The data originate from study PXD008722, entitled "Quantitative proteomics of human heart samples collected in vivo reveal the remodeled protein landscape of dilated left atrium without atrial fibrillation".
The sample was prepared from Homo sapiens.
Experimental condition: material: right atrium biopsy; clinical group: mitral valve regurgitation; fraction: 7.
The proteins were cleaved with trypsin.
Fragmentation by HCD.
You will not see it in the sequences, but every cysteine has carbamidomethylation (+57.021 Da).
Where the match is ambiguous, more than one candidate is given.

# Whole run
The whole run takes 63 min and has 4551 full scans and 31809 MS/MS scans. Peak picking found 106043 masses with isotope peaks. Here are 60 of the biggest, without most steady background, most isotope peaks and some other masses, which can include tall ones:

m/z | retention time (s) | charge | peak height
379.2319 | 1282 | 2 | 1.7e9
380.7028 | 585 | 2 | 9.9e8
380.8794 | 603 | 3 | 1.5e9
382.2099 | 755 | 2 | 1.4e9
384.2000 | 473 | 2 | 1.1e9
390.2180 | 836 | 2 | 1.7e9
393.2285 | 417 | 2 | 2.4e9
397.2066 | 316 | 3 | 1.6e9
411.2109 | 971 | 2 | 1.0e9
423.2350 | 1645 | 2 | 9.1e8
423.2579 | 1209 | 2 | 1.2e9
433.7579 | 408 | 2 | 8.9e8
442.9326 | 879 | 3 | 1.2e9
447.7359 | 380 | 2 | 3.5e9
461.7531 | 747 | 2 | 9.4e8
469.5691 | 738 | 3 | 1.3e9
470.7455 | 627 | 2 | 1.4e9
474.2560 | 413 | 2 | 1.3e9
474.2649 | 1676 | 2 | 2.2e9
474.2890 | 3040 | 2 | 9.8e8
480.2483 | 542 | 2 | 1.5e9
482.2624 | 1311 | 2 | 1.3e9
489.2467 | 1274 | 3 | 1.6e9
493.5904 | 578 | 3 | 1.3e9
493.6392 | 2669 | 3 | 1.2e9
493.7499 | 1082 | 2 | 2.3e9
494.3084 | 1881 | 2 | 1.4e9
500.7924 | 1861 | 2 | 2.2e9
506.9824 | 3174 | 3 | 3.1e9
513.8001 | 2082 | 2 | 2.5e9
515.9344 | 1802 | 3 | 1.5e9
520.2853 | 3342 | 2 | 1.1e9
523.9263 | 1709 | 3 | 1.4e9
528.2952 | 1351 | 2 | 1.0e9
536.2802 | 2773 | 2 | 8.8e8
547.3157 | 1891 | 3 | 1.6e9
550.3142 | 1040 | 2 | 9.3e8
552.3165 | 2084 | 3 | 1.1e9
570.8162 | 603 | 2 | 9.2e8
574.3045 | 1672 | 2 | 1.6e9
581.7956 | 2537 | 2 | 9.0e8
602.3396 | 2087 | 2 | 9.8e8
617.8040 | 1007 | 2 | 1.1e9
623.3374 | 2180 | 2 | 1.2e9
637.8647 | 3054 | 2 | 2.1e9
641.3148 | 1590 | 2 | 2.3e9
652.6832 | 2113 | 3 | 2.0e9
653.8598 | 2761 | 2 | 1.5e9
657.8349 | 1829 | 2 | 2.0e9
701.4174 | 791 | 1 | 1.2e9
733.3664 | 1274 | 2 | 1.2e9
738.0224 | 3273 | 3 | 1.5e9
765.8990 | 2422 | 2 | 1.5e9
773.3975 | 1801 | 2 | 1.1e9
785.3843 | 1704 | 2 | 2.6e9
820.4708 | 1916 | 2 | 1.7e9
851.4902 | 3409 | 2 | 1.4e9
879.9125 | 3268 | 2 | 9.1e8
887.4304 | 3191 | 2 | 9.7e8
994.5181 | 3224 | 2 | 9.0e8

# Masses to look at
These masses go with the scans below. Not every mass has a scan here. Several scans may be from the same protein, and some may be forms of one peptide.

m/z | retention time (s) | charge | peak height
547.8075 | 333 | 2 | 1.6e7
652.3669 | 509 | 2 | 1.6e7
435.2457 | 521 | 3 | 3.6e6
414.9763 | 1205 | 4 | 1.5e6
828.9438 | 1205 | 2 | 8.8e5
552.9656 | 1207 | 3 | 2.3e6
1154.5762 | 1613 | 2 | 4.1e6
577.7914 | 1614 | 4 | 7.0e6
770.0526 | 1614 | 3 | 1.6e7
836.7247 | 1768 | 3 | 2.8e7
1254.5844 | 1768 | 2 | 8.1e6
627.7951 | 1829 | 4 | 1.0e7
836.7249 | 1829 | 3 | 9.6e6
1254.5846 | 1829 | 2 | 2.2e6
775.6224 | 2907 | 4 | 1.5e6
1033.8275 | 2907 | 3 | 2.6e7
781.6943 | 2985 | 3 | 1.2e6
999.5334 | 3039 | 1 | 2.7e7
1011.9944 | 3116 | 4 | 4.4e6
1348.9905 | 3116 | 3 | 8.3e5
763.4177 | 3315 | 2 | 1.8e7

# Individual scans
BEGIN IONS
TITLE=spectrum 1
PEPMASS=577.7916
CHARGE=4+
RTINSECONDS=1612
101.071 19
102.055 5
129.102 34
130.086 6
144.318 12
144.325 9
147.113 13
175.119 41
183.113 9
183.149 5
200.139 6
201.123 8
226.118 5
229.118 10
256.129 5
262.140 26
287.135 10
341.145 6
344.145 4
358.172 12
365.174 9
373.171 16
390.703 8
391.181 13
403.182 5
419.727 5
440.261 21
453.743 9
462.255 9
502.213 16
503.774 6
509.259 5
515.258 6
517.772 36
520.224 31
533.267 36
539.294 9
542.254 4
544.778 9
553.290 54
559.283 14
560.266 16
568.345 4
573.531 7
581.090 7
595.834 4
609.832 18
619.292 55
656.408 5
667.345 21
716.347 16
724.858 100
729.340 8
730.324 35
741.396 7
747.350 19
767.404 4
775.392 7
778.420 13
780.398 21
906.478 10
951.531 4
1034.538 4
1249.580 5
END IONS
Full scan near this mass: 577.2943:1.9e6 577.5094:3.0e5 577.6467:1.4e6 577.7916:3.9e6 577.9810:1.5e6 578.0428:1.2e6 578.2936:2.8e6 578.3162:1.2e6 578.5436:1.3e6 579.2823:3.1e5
Proposed peptide: KALQEAHQQALDDLQVEEDK 99%
From: Myosin-6 (MYH6, P13533)
Matched peaks:
724.86 → b13++
619.29 → y5
553.29 → b10++
517.77 → b9++
730.32 → y6-NH3
129.10 → y1-H2O
520.22 → y4
262.14 → y2
667.35 → b12++
747.35 → y6
101.07 → imm(Q)
609.83 → b11++
502.21 → y4-H2O
373.17 → y3-H2O
716.35 → b13-NH3++
778.42 → b7
391.18 → y3
147.11 → y1
229.12 → int. LD
906.48 → b8
183.11 → b2-NH3
365.17 → y6-H2O++
544.78 → b10-NH3++
453.74 → b8++
201.12 → int. LD-CO
729.34 → y6-H2O
573.53 → prec-NH3++++
130.09 → y1-NH3
200.14 → b2
509.26 → b9-NH3++
102.06 → imm(E)
344.15 → int. LDD
1034.54 → b9
Likely also present: SPLKPM[+15.9949]APIPQDPAPR [z=3] - y1 175.12, y4 440.26, b7 741.40, y7 780.40, b9 951.53

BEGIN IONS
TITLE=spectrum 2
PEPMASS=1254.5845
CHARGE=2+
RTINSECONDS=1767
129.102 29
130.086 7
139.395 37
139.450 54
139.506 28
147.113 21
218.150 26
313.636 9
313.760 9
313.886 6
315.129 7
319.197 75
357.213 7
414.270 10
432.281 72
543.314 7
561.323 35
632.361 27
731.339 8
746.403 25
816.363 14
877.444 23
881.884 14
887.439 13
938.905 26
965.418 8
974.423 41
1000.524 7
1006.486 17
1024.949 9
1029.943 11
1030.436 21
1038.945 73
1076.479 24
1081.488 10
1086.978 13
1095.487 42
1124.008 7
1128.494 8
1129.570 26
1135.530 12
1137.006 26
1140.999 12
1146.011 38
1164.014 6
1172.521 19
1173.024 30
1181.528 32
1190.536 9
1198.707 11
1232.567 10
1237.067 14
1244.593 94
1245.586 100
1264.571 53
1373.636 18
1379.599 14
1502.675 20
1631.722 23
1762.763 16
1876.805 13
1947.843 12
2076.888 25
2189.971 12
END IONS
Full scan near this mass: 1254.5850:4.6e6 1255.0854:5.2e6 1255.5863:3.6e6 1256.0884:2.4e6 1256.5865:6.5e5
Proposed peptide: VKEMNERLEDEEEMNAELTAK 98%
From: Myosin-6 (MYH6, P13533) (or a close relative)
Matched peaks:
1245.59 → prec-H2O++
1244.59 → b10
319.20 → y3
1038.95 → b17++
432.28 → y4
1264.57 → y11
1095.49 → b18++
974.42 → b16++
1146.01 → b19++
561.32 → y5
1181.53 → b20++
1173.02 → b20-NH3++
129.10 → y1-H2O
632.36 → y6
938.91 → b15++
1129.57 → b9
1137.01 → b19-H2O++
218.15 → y2
746.40 → y7
2076.89 → b17
1076.48 → y18++
877.44 → y8
1631.72 → b13
1030.44 → b17-NH3++
147.11 → y1
1502.68 → b12
1172.52 → b20-H2O++
1373.64 → b11
1006.49 → y9
1762.76 → b14
1379.60 → y12
881.88 → b14++
816.36 → b13++
887.44 → b7
1086.98 → b18-NH3++
1876.81 → b15
1141.00 → y19++
1947.84 → b16
1135.53 → y10
2189.97 → b18
1029.94 → b17-H2O++
414.27 → y4-H2O
731.34 → b6
965.42 → b16-H2O++
1000.52 → b8
543.31 → y5-H2O
315.13 → int. NAE
357.21 → b3
130.09 → y1-NH3

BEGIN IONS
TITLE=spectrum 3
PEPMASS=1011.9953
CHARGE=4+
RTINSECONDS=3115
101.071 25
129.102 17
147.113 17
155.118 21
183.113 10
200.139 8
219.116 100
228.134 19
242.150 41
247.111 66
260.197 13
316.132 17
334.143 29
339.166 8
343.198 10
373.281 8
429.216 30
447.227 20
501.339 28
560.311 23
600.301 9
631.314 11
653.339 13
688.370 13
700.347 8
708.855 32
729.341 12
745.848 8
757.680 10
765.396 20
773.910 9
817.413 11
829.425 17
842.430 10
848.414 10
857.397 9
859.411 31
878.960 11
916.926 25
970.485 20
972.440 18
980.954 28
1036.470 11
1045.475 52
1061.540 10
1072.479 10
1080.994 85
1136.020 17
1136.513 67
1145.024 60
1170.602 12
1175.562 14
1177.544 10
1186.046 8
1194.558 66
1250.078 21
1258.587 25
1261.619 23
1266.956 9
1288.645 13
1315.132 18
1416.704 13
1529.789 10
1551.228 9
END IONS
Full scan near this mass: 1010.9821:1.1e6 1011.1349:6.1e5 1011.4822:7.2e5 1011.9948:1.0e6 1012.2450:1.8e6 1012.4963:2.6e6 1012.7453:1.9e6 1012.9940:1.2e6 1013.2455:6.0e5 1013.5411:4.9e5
Proposed peptide: M[+15.9949]VSLLQEKN[+0.9840]DLQLQVQAEQDNLNDAEERCDQLIK 95%
From: Myosin-6 (MYH6, P13533)
Matched peaks:
219.12 → a2
1080.99 → y18++
1136.51 → y19-NH3++
247.11 → b2
1194.56 → y20++
1145.02 → y19++
1045.48 → y17++
242.15 → int. LQ
708.86 → b12++
859.41 → y14++
429.22 → b4-H2O
334.14 → b3
501.34 → y4
980.95 → y16++
916.93 → y15++
1258.59 → y21++
101.07 → imm(Q)
1261.62 → y10
560.31 → b5
1250.08 → y21-NH3++
765.40 → b13++
447.23 → b4
228.13 → int. QV
1315.13 → y22++
972.44 → y16-NH3++
1136.02 → y19-H2O++
129.10 → y1-H2O
147.11 → y1
316.13 → b3-H2O
829.43 → b14++
1175.56 → b10
1416.70 → b12
260.20 → y2
1288.65 → b11
688.37 → b6
1036.47 → y17-H2O++
631.31 → y10++
878.96 → b15++
817.41 → b7
183.11 → b2-CH4SO
1061.54 → y8
1529.79 → b13
1072.48 → y18-NH3++
1266.96 → y32+++
1186.05 → y20-NH3++
745.85 → y12++
200.14 → int. QV-CO
373.28 → y3
700.35 → b12-NH3++

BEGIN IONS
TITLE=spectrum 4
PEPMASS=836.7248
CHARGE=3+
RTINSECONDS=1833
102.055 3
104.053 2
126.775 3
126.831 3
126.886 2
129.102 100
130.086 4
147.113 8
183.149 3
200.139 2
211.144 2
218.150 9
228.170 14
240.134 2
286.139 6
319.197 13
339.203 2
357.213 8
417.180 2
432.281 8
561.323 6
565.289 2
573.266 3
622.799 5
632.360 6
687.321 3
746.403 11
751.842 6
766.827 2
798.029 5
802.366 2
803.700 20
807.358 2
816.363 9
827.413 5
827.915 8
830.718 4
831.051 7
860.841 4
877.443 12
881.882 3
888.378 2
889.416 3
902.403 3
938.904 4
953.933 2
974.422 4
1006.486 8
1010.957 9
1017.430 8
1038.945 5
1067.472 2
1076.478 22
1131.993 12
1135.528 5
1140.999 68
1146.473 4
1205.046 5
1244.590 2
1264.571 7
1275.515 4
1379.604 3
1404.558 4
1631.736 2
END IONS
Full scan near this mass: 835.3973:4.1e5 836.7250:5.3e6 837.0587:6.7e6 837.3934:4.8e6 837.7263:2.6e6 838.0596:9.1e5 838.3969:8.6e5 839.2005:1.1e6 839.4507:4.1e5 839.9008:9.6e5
Same neutral mass as scan 2, in a different charge state. The peaks in common include that scan's y7, y8, y9, y10, y11, y12, y18++ and y19++.
Proposed peptide: VKEMNERLEDEEEMNAELTAK 99%
From: Myosin-6 (MYH6, P13533) (or a close relative)
Matched peaks:
129.10 → y1-H2O
1141.00 → y19++
1076.48 → y18++
803.70 → y20+++
228.17 → b2
319.20 → y3
877.44 → y8
1131.99 → y19-H2O++
746.40 → y7
1010.96 → y17++
816.36 → b13++
218.15 → y2
357.21 → b3
432.28 → y4
1006.49 → y9
147.11 → y1
831.05 → prec-NH3+++
1264.57 → y11
561.32 → y5
751.84 → b12++
632.36 → y6
1038.95 → b17++
622.80 → b10++
1135.53 → y10
1205.05 → y20++
130.09 → y1-NH3
974.42 → b16++
938.90 → b15++
830.72 → prec-H2O+++
687.32 → b11++
102.06 → imm(E)
1379.60 → y12
881.88 → b14++
889.42 → y15++
339.20 → b3-H2O
953.93 → y16++
104.05 → imm(M)
807.36 → b13-H2O++
1244.59 → b10
1067.47 → y18-H2O++
200.14 → y2-H2O
565.29 → b9++
211.14 → b2-NH3
802.37 → y14-H2O++

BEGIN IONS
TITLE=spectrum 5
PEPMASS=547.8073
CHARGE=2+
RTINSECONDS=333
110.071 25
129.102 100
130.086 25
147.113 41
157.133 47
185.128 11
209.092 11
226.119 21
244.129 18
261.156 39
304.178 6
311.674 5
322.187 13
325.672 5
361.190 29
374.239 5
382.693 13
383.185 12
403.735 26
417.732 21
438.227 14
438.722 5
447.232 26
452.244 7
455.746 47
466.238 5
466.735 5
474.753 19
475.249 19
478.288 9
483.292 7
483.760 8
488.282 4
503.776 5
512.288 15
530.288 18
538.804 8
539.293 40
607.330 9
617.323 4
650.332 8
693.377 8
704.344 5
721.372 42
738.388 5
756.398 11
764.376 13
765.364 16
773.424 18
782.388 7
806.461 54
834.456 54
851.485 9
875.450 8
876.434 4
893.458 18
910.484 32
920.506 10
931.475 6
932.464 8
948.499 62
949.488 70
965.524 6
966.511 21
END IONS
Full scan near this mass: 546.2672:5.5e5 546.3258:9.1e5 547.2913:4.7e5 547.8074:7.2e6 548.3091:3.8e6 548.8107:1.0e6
Proposed peptide: ALHRENLNK 99%
From: Myosin-6 (MYH6, P13533) (or a close relative)
Matched peaks:
129.10 → y1-H2O
948.50 → b8
834.46 → b7
806.46 → a7
455.75 → y7++
157.13 → a2
721.37 → b6
147.11 → y1
539.29 → prec-NH3++
261.16 → y2
910.48 → y7
361.19 → b6++
447.23 → y7-NH3++
130.09 → y1-NH3
110.07 → imm(H)
417.73 → b7++
474.75 → b8++
893.46 → y7-NH3
244.13 → y2-NH3
773.42 → y6
512.29 → y8++
322.19 → b3
756.40 → y6-NH3
185.13 → b2
920.51 → a8
478.29 → b4
607.33 → b5
538.80 → prec-H2O++
693.38 → a6
931.48 → b8-NH3
304.18 → b3-H2O
374.24 → y3
503.78 → y8-NH3++
704.34 → b6-NH3
466.74 → b8-NH3++ iso1
466.24 → b8-NH3++
488.28 → y4
617.32 → y5

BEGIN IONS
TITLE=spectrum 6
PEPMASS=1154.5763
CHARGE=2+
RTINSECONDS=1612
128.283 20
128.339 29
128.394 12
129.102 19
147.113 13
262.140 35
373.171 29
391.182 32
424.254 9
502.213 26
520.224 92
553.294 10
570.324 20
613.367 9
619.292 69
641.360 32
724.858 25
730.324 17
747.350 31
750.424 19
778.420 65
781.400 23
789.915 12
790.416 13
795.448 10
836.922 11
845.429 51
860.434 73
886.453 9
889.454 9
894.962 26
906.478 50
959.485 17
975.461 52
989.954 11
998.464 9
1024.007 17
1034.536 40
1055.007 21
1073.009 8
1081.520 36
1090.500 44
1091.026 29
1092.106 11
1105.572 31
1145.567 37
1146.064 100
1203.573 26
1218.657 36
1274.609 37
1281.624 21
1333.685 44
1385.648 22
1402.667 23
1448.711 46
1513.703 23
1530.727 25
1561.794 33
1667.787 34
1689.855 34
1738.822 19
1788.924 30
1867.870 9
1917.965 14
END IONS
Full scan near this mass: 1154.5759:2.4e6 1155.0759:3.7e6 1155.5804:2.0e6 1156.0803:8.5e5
The same neutral mass as scan 1, in a different charge state and at about the same time. Shared peaks include scan 1's b10++, b13++, y1, y2, y3, y4, y5 and y6.
Proposed peptide: KALQEAHQQALDDLQVEEDK 99%
From: Myosin-6 (MYH6, P13533)
Matched peaks:
1146.06 → prec-NH3++
520.22 → y4
860.43 → y7
619.29 → y5
778.42 → b7
975.46 → y8
845.43 → b15++
906.48 → b8
1448.71 → b13
1333.69 → b12
1034.54 → b9
1274.61 → y11
1145.57 → prec-H2O++
1218.66 → b11
1081.52 → b19++
262.14 → y2
1689.86 → b15
1667.79 → y14
1561.79 → b14
391.18 → y3
641.36 → b6
1105.57 → b10
747.35 → y6
1788.92 → b16
373.17 → y3-H2O
894.96 → b16++
1203.57 → y10
502.21 → y4-H2O
724.86 → b13++
1530.73 → y13
781.40 → b14++
1402.67 → y12
1513.70 → y13-NH3
1385.65 → y12-NH3
1055.01 → y18++
570.32 → b5
129.10 → y1-H2O
1738.82 → y15
750.42 → a7
959.49 → b17++
1024.01 → b18++
730.32 → y6-NH3
1917.97 → b17
147.11 → y1
989.95 → y17-NH3++
836.92 → b15-NH3++
553.29 → b10++
424.25 → b4-NH3
998.46 → y17++
886.45 → b16-NH3++
1867.87 → y16
613.37 → a6
889.45 → b8-NH3
1073.01 → b19-NH3++

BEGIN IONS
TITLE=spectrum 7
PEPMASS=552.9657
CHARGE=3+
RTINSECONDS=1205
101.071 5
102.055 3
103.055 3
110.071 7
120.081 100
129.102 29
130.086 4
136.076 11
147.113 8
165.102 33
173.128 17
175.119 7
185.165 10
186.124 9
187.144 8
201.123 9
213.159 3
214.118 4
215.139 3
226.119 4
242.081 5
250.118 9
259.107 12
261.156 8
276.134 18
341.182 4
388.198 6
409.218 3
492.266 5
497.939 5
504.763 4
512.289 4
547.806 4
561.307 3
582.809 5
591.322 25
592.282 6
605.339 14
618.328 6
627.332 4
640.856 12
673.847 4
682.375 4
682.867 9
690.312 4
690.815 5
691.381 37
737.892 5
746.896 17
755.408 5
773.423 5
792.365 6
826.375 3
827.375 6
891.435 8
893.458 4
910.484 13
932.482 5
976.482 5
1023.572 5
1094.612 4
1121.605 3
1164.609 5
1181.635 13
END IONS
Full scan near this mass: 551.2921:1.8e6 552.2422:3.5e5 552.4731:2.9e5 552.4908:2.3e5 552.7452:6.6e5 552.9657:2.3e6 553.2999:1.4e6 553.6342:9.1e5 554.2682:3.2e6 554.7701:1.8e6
Compared with scan 5, this peptide measures about 562.28 Da heavier. Shared peaks include that scan's y1, y2, y6, y7 and y8++.
Proposed peptide: FQTVSALHRENLNK 99%
From: Myosin-6 (MYH6, P13533) (or a close relative)
Matched peaks:
120.08 → imm(F)
691.38 → y12++
129.10 → y1-H2O
591.32 → y10++
276.13 → b2
173.13 → int. TV-CO
1181.64 → y10
910.48 → y7
640.86 → y11++
259.11 → b2-NH3
682.87 → y12-NH3++
201.12 → int. TV
147.11 → y1
261.16 → y2
110.07 → imm(H)
582.81 → y10-NH3++
1023.57 → y8
1164.61 → y10-NH3
773.42 → y6
101.07 → imm(Q)
755.41 → y13++
130.09 → y1-NH3
1094.61 → y9
547.81 → y9++
512.29 → y8++
682.38 → y12-H2O++
893.46 → y7-NH3
409.22 → int. SALH
102.06 → imm(E)

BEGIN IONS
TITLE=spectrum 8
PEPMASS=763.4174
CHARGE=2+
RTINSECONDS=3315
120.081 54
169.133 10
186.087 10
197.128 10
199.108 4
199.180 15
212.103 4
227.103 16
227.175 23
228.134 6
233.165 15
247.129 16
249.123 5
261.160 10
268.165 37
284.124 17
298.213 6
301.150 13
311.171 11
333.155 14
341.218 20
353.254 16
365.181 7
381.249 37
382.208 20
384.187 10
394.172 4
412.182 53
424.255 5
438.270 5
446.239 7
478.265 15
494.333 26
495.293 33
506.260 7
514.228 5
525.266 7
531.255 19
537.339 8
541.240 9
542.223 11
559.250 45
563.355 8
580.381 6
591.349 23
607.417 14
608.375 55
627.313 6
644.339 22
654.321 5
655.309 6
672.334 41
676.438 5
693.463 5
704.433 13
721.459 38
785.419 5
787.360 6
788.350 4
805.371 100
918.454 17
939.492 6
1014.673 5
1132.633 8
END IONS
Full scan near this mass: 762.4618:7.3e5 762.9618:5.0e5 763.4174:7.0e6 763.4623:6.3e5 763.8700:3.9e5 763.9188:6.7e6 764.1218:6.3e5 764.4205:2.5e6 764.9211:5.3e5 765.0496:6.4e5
Proposed peptide: ILNPVAIPEGQFID 99%
From: Myosin-6 (MYH6, P13533)
Matched peaks:
805.37 → y7
608.38 → b6
120.08 → imm(F)
412.18 → int. PEGQ
559.25 → int. PEGQF
672.33 → int. PEGQFI
721.46 → b7
381.25 → int. PVAI
268.17 → int. PVA
591.35 → b6-NH3
227.18 → b2
341.22 → b3
382.21 → int. NPVA
918.45 → y8
284.12 → int. PEG
247.13 → y2
199.18 → a2
333.16 → int. GQF
704.43 → b7-NH3
311.17 → int. NPV
1132.63 → b11
537.34 → b5
446.24 → int. GQFI
580.38 → a6
787.36 → y7-H2O
424.26 → int. LNPV
438.27 → b4
693.46 → a7
788.35 → y7-NH3

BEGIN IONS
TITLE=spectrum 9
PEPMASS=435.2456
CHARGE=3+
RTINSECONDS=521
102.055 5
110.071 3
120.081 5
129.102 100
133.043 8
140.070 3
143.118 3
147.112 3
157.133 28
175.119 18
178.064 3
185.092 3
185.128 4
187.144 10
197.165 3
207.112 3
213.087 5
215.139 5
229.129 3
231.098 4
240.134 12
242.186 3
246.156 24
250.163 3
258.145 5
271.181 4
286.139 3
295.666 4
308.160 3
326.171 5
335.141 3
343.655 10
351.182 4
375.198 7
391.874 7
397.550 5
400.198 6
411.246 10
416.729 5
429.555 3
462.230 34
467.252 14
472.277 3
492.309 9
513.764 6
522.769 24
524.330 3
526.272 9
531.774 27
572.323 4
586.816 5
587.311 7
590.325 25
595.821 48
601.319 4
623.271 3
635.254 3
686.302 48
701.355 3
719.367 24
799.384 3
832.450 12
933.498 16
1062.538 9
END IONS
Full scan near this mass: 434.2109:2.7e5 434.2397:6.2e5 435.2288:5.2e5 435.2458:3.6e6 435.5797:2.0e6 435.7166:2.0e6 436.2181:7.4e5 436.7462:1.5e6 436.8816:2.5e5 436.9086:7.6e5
Proposed peptide: IKETLEKSEAR 99%
From: Myosin-6 (MYH6, P13533)
Matched peaks:
595.82 → y10++
462.23 → y4
531.77 → y9++
590.33 → y5
246.16 → y2
522.77 → y9-H2O++
719.37 → y6
175.12 → y1
933.50 → y8
467.25 → y8++
240.13 → int. KE-H2O
832.45 → y7
187.14 → int. TL-CO
1062.54 → y9
587.31 → y10-NH3++
375.20 → y3
586.82 → y10-H2O++
397.55 → y10+++
258.15 → int. KE
215.14 → int. TL
102.06 → imm(E)
416.73 → y7++
213.09 → int. ET-H2O
351.18 → y6-H2O++
231.10 → int. ET
295.67 → y5++
229.13 → y2-NH3
242.19 → b2
701.36 → y6-H2O
472.28 → b4

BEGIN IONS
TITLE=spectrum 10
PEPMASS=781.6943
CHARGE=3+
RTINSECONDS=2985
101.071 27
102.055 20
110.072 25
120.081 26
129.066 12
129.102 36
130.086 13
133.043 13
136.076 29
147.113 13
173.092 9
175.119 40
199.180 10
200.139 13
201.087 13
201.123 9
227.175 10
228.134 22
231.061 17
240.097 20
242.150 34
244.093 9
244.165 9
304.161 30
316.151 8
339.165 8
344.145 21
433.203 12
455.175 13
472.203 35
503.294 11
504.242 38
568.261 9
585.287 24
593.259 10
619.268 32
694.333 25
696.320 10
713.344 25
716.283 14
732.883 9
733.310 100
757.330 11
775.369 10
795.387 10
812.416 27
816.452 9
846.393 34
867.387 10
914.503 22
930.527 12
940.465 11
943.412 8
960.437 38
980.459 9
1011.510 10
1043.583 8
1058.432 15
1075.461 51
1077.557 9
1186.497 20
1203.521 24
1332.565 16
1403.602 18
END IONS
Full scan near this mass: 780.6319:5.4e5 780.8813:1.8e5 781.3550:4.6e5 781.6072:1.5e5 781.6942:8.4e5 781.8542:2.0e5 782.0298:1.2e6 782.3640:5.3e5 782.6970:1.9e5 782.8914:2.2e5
Proposed peptide: N[+0.9840]DLQLQVQAEQDNLNDAEER 85%
From: Myosin-6 (MYH6, P13533)
Matched peaks:
733.31 → y6
1075.46 → y9
175.12 → y1
960.44 → y8
504.24 → y4
472.20 → b4
242.15 → int. LQ
846.39 → y7
619.27 → y5
304.16 → y2
101.07 → imm(Q)
812.42 → b7
713.34 → b6
585.29 → b5
1203.52 → y10
228.13 → int. QV
344.15 → b3
102.06 → imm(E)
1186.50 → y10-NH3
1403.60 → y12
231.06 → b2
1332.57 → y11
1058.43 → y9-NH3
716.28 → y6-NH3
455.18 → b4-NH3
201.09 → int. AE
200.14 → int. QV-CO
433.20 → y3
757.33 → y13-H2O++
940.47 → b8
1011.51 → b9
593.26 → y10-H2O++
795.39 → b7-NH3
696.32 → b6-NH3
244.09 → int. QD
173.09 → int. AE-CO
568.26 → b5-NH3
943.41 → y8-NH3
316.15 → a3

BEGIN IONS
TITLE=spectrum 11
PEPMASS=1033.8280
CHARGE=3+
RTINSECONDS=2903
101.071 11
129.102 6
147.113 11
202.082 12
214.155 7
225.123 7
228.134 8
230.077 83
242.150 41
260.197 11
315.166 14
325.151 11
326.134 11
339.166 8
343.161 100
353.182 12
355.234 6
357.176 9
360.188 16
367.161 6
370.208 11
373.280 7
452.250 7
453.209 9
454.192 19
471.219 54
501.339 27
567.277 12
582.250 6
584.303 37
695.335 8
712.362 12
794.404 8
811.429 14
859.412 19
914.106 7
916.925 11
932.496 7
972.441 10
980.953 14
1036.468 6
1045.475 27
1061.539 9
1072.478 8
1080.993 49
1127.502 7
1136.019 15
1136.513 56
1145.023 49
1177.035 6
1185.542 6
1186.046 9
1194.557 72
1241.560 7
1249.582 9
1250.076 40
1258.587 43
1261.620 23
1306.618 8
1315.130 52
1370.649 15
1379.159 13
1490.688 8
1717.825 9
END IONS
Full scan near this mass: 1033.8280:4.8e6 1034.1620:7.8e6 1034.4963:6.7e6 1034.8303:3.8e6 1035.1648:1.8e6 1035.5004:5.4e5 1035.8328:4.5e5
Relative to scan 3, this peptide measures about 945.49 Da lighter. The peaks in common include scan 3's y15++, y16++, y17++, y18++, y19++, y20++, y21++ and y22++. Shifted by that mass: that scan's b10 to 230.08 (b2 here), b11 to 343.16 (b3 here), b12 to 471.22 (b4 here), b13 to 584.30 (b5 here).
Proposed peptide: NDLQLQVQAEQDNLNDAEERCDQLIK 99%
From: Myosin-6 (MYH6, P13533)
Matched peaks:
343.16 → b3
230.08 → b2
1194.56 → y20++
1136.51 → y19-NH3++
471.22 → b4
1315.13 → y22++
1080.99 → y18++
1145.02 → y19++
1258.59 → y21++
242.15 → int. LQ
1250.08 → y21-NH3++
584.30 → b5
501.34 → y4
1045.48 → y17++
1261.62 → y10
859.41 → y14++
454.19 → b4-NH3
1370.65 → y23-NH3++
1136.02 → y19-H2O++
980.95 → y16++
811.43 → b7
315.17 → a3
1379.16 → y23++
202.08 → a2
567.28 → b5-NH3
712.36 → b6
370.21 → int. QLQ
147.11 → y1
101.07 → imm(Q)
325.15 → b3-H2O
326.13 → b3-NH3
260.20 → y2
916.93 → y15++
972.44 → y16-NH3++
1186.05 → y20-NH3++
1717.83 → y14
453.21 → b4-H2O
357.18 → int. DLQ
1061.54 → y8
1249.58 → y21-H2O++
228.13 → int. QV
1306.62 → y22-NH3++
794.40 → b7-NH3
695.34 → b6-NH3
1490.69 → y12
1072.48 → y18-NH3++
932.50 → y7
373.28 → y3
214.16 → int. LQ-CO
1036.47 → y17-H2O++
129.10 → y1-H2O
1185.54 → y20-H2O++
355.23 → int. LQL

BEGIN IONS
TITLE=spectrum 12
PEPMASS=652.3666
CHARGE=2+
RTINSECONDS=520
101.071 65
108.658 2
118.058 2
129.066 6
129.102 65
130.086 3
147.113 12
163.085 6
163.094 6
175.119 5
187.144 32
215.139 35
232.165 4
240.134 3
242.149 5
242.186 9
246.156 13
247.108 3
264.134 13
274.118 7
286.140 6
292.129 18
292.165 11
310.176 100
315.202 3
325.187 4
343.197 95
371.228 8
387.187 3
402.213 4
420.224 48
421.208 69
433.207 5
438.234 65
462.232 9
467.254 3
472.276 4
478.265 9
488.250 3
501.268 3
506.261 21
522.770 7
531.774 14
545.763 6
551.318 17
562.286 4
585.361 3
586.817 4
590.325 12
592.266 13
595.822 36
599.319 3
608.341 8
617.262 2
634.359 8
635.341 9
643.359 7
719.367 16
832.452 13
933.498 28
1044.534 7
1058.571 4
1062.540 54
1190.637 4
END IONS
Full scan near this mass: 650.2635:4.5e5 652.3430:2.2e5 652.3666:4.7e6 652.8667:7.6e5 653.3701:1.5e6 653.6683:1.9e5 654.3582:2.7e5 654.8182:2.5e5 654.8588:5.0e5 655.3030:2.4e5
Same neutral mass as scan 9, in a different charge state and at about the same time. Shared peaks include scan 9's y5, y6, y7, y8, y8++, y9, y9++ and y10++.
Proposed peptide: IKETLEKSEAR 99%
From: Myosin-6 (MYH6, P13533)
Matched peaks:
1062.54 → y9
595.82 → y10++
933.50 → y8
719.37 → y6
531.77 → y9++
832.45 → y7
246.16 → y2
590.33 → y5
462.23 → y4
242.19 → b2
371.23 → b3
643.36 → prec-H2O++
1044.53 → y9-H2O
522.77 → y9-H2O++
175.12 → y1
472.28 → b4
586.82 → y10-H2O++
1058.57 → b9
1190.64 → y10
585.36 → b5
467.25 → y8++

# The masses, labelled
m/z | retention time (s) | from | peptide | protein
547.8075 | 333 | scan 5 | ALHRENLNK | MYH6 (or a close relative)
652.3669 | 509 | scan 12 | IKETLEKSEAR | MYH6
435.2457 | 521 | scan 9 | IKETLEKSEAR | MYH6
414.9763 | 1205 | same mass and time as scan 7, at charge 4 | FQTVSALHRENLNK | MYH6 (or a close relative)
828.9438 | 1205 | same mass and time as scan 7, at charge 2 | FQTVSALHRENLNK | MYH6 (or a close relative)
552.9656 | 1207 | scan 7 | FQTVSALHRENLNK | MYH6 (or a close relative)
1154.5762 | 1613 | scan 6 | KALQEAHQQALDDLQVEEDK | MYH6
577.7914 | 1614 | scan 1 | KALQEAHQQALDDLQVEEDK | MYH6
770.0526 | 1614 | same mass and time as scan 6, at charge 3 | KALQEAHQQALDDLQVEEDK | MYH6
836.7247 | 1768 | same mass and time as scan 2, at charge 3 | VKEMNERLEDEEEMNAELTAK | MYH6 (or a close relative)
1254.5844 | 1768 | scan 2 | VKEMNERLEDEEEMNAELTAK | MYH6 (or a close relative)
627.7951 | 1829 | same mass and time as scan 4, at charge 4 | VKEMNERLEDEEEMNAELTAK | MYH6 (or a close relative)
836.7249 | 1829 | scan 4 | VKEMNERLEDEEEMNAELTAK | MYH6 (or a close relative)
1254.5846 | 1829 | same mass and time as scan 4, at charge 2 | VKEMNERLEDEEEMNAELTAK | MYH6 (or a close relative)
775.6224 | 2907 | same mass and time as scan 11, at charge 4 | NDLQLQVQAEQDNLNDAEERCDQLIK | MYH6
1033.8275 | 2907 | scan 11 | NDLQLQVQAEQDNLNDAEERCDQLIK | MYH6
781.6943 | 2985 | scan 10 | N[+0.9840]DLQLQVQAEQDNLNDAEER | MYH6
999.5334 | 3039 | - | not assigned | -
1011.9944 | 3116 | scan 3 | M[+15.9949]VSLLQEKN[+0.9840]DLQLQVQAEQDNLNDAEERCDQLIK | MYH6
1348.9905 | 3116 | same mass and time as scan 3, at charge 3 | M[+15.9949]VSLLQEKN[+0.9840]DLQLQVQAEQDNLNDAEERCDQLIK | MYH6
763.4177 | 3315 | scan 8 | ILNPVAIPEGQFID | MYH6

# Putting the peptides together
- Scans 1, 2, 3, 4, 5, 6, 7, 8, 9, 10, 11 and 12: 9 peptides of Myosin-6 (MYH6, P13533). These scans cover residues 646-659, 726-739, 861-871, 879-912, 921-941 and 999-1018 of its 1939 residues. 3 of the peptides could also come from a close relative.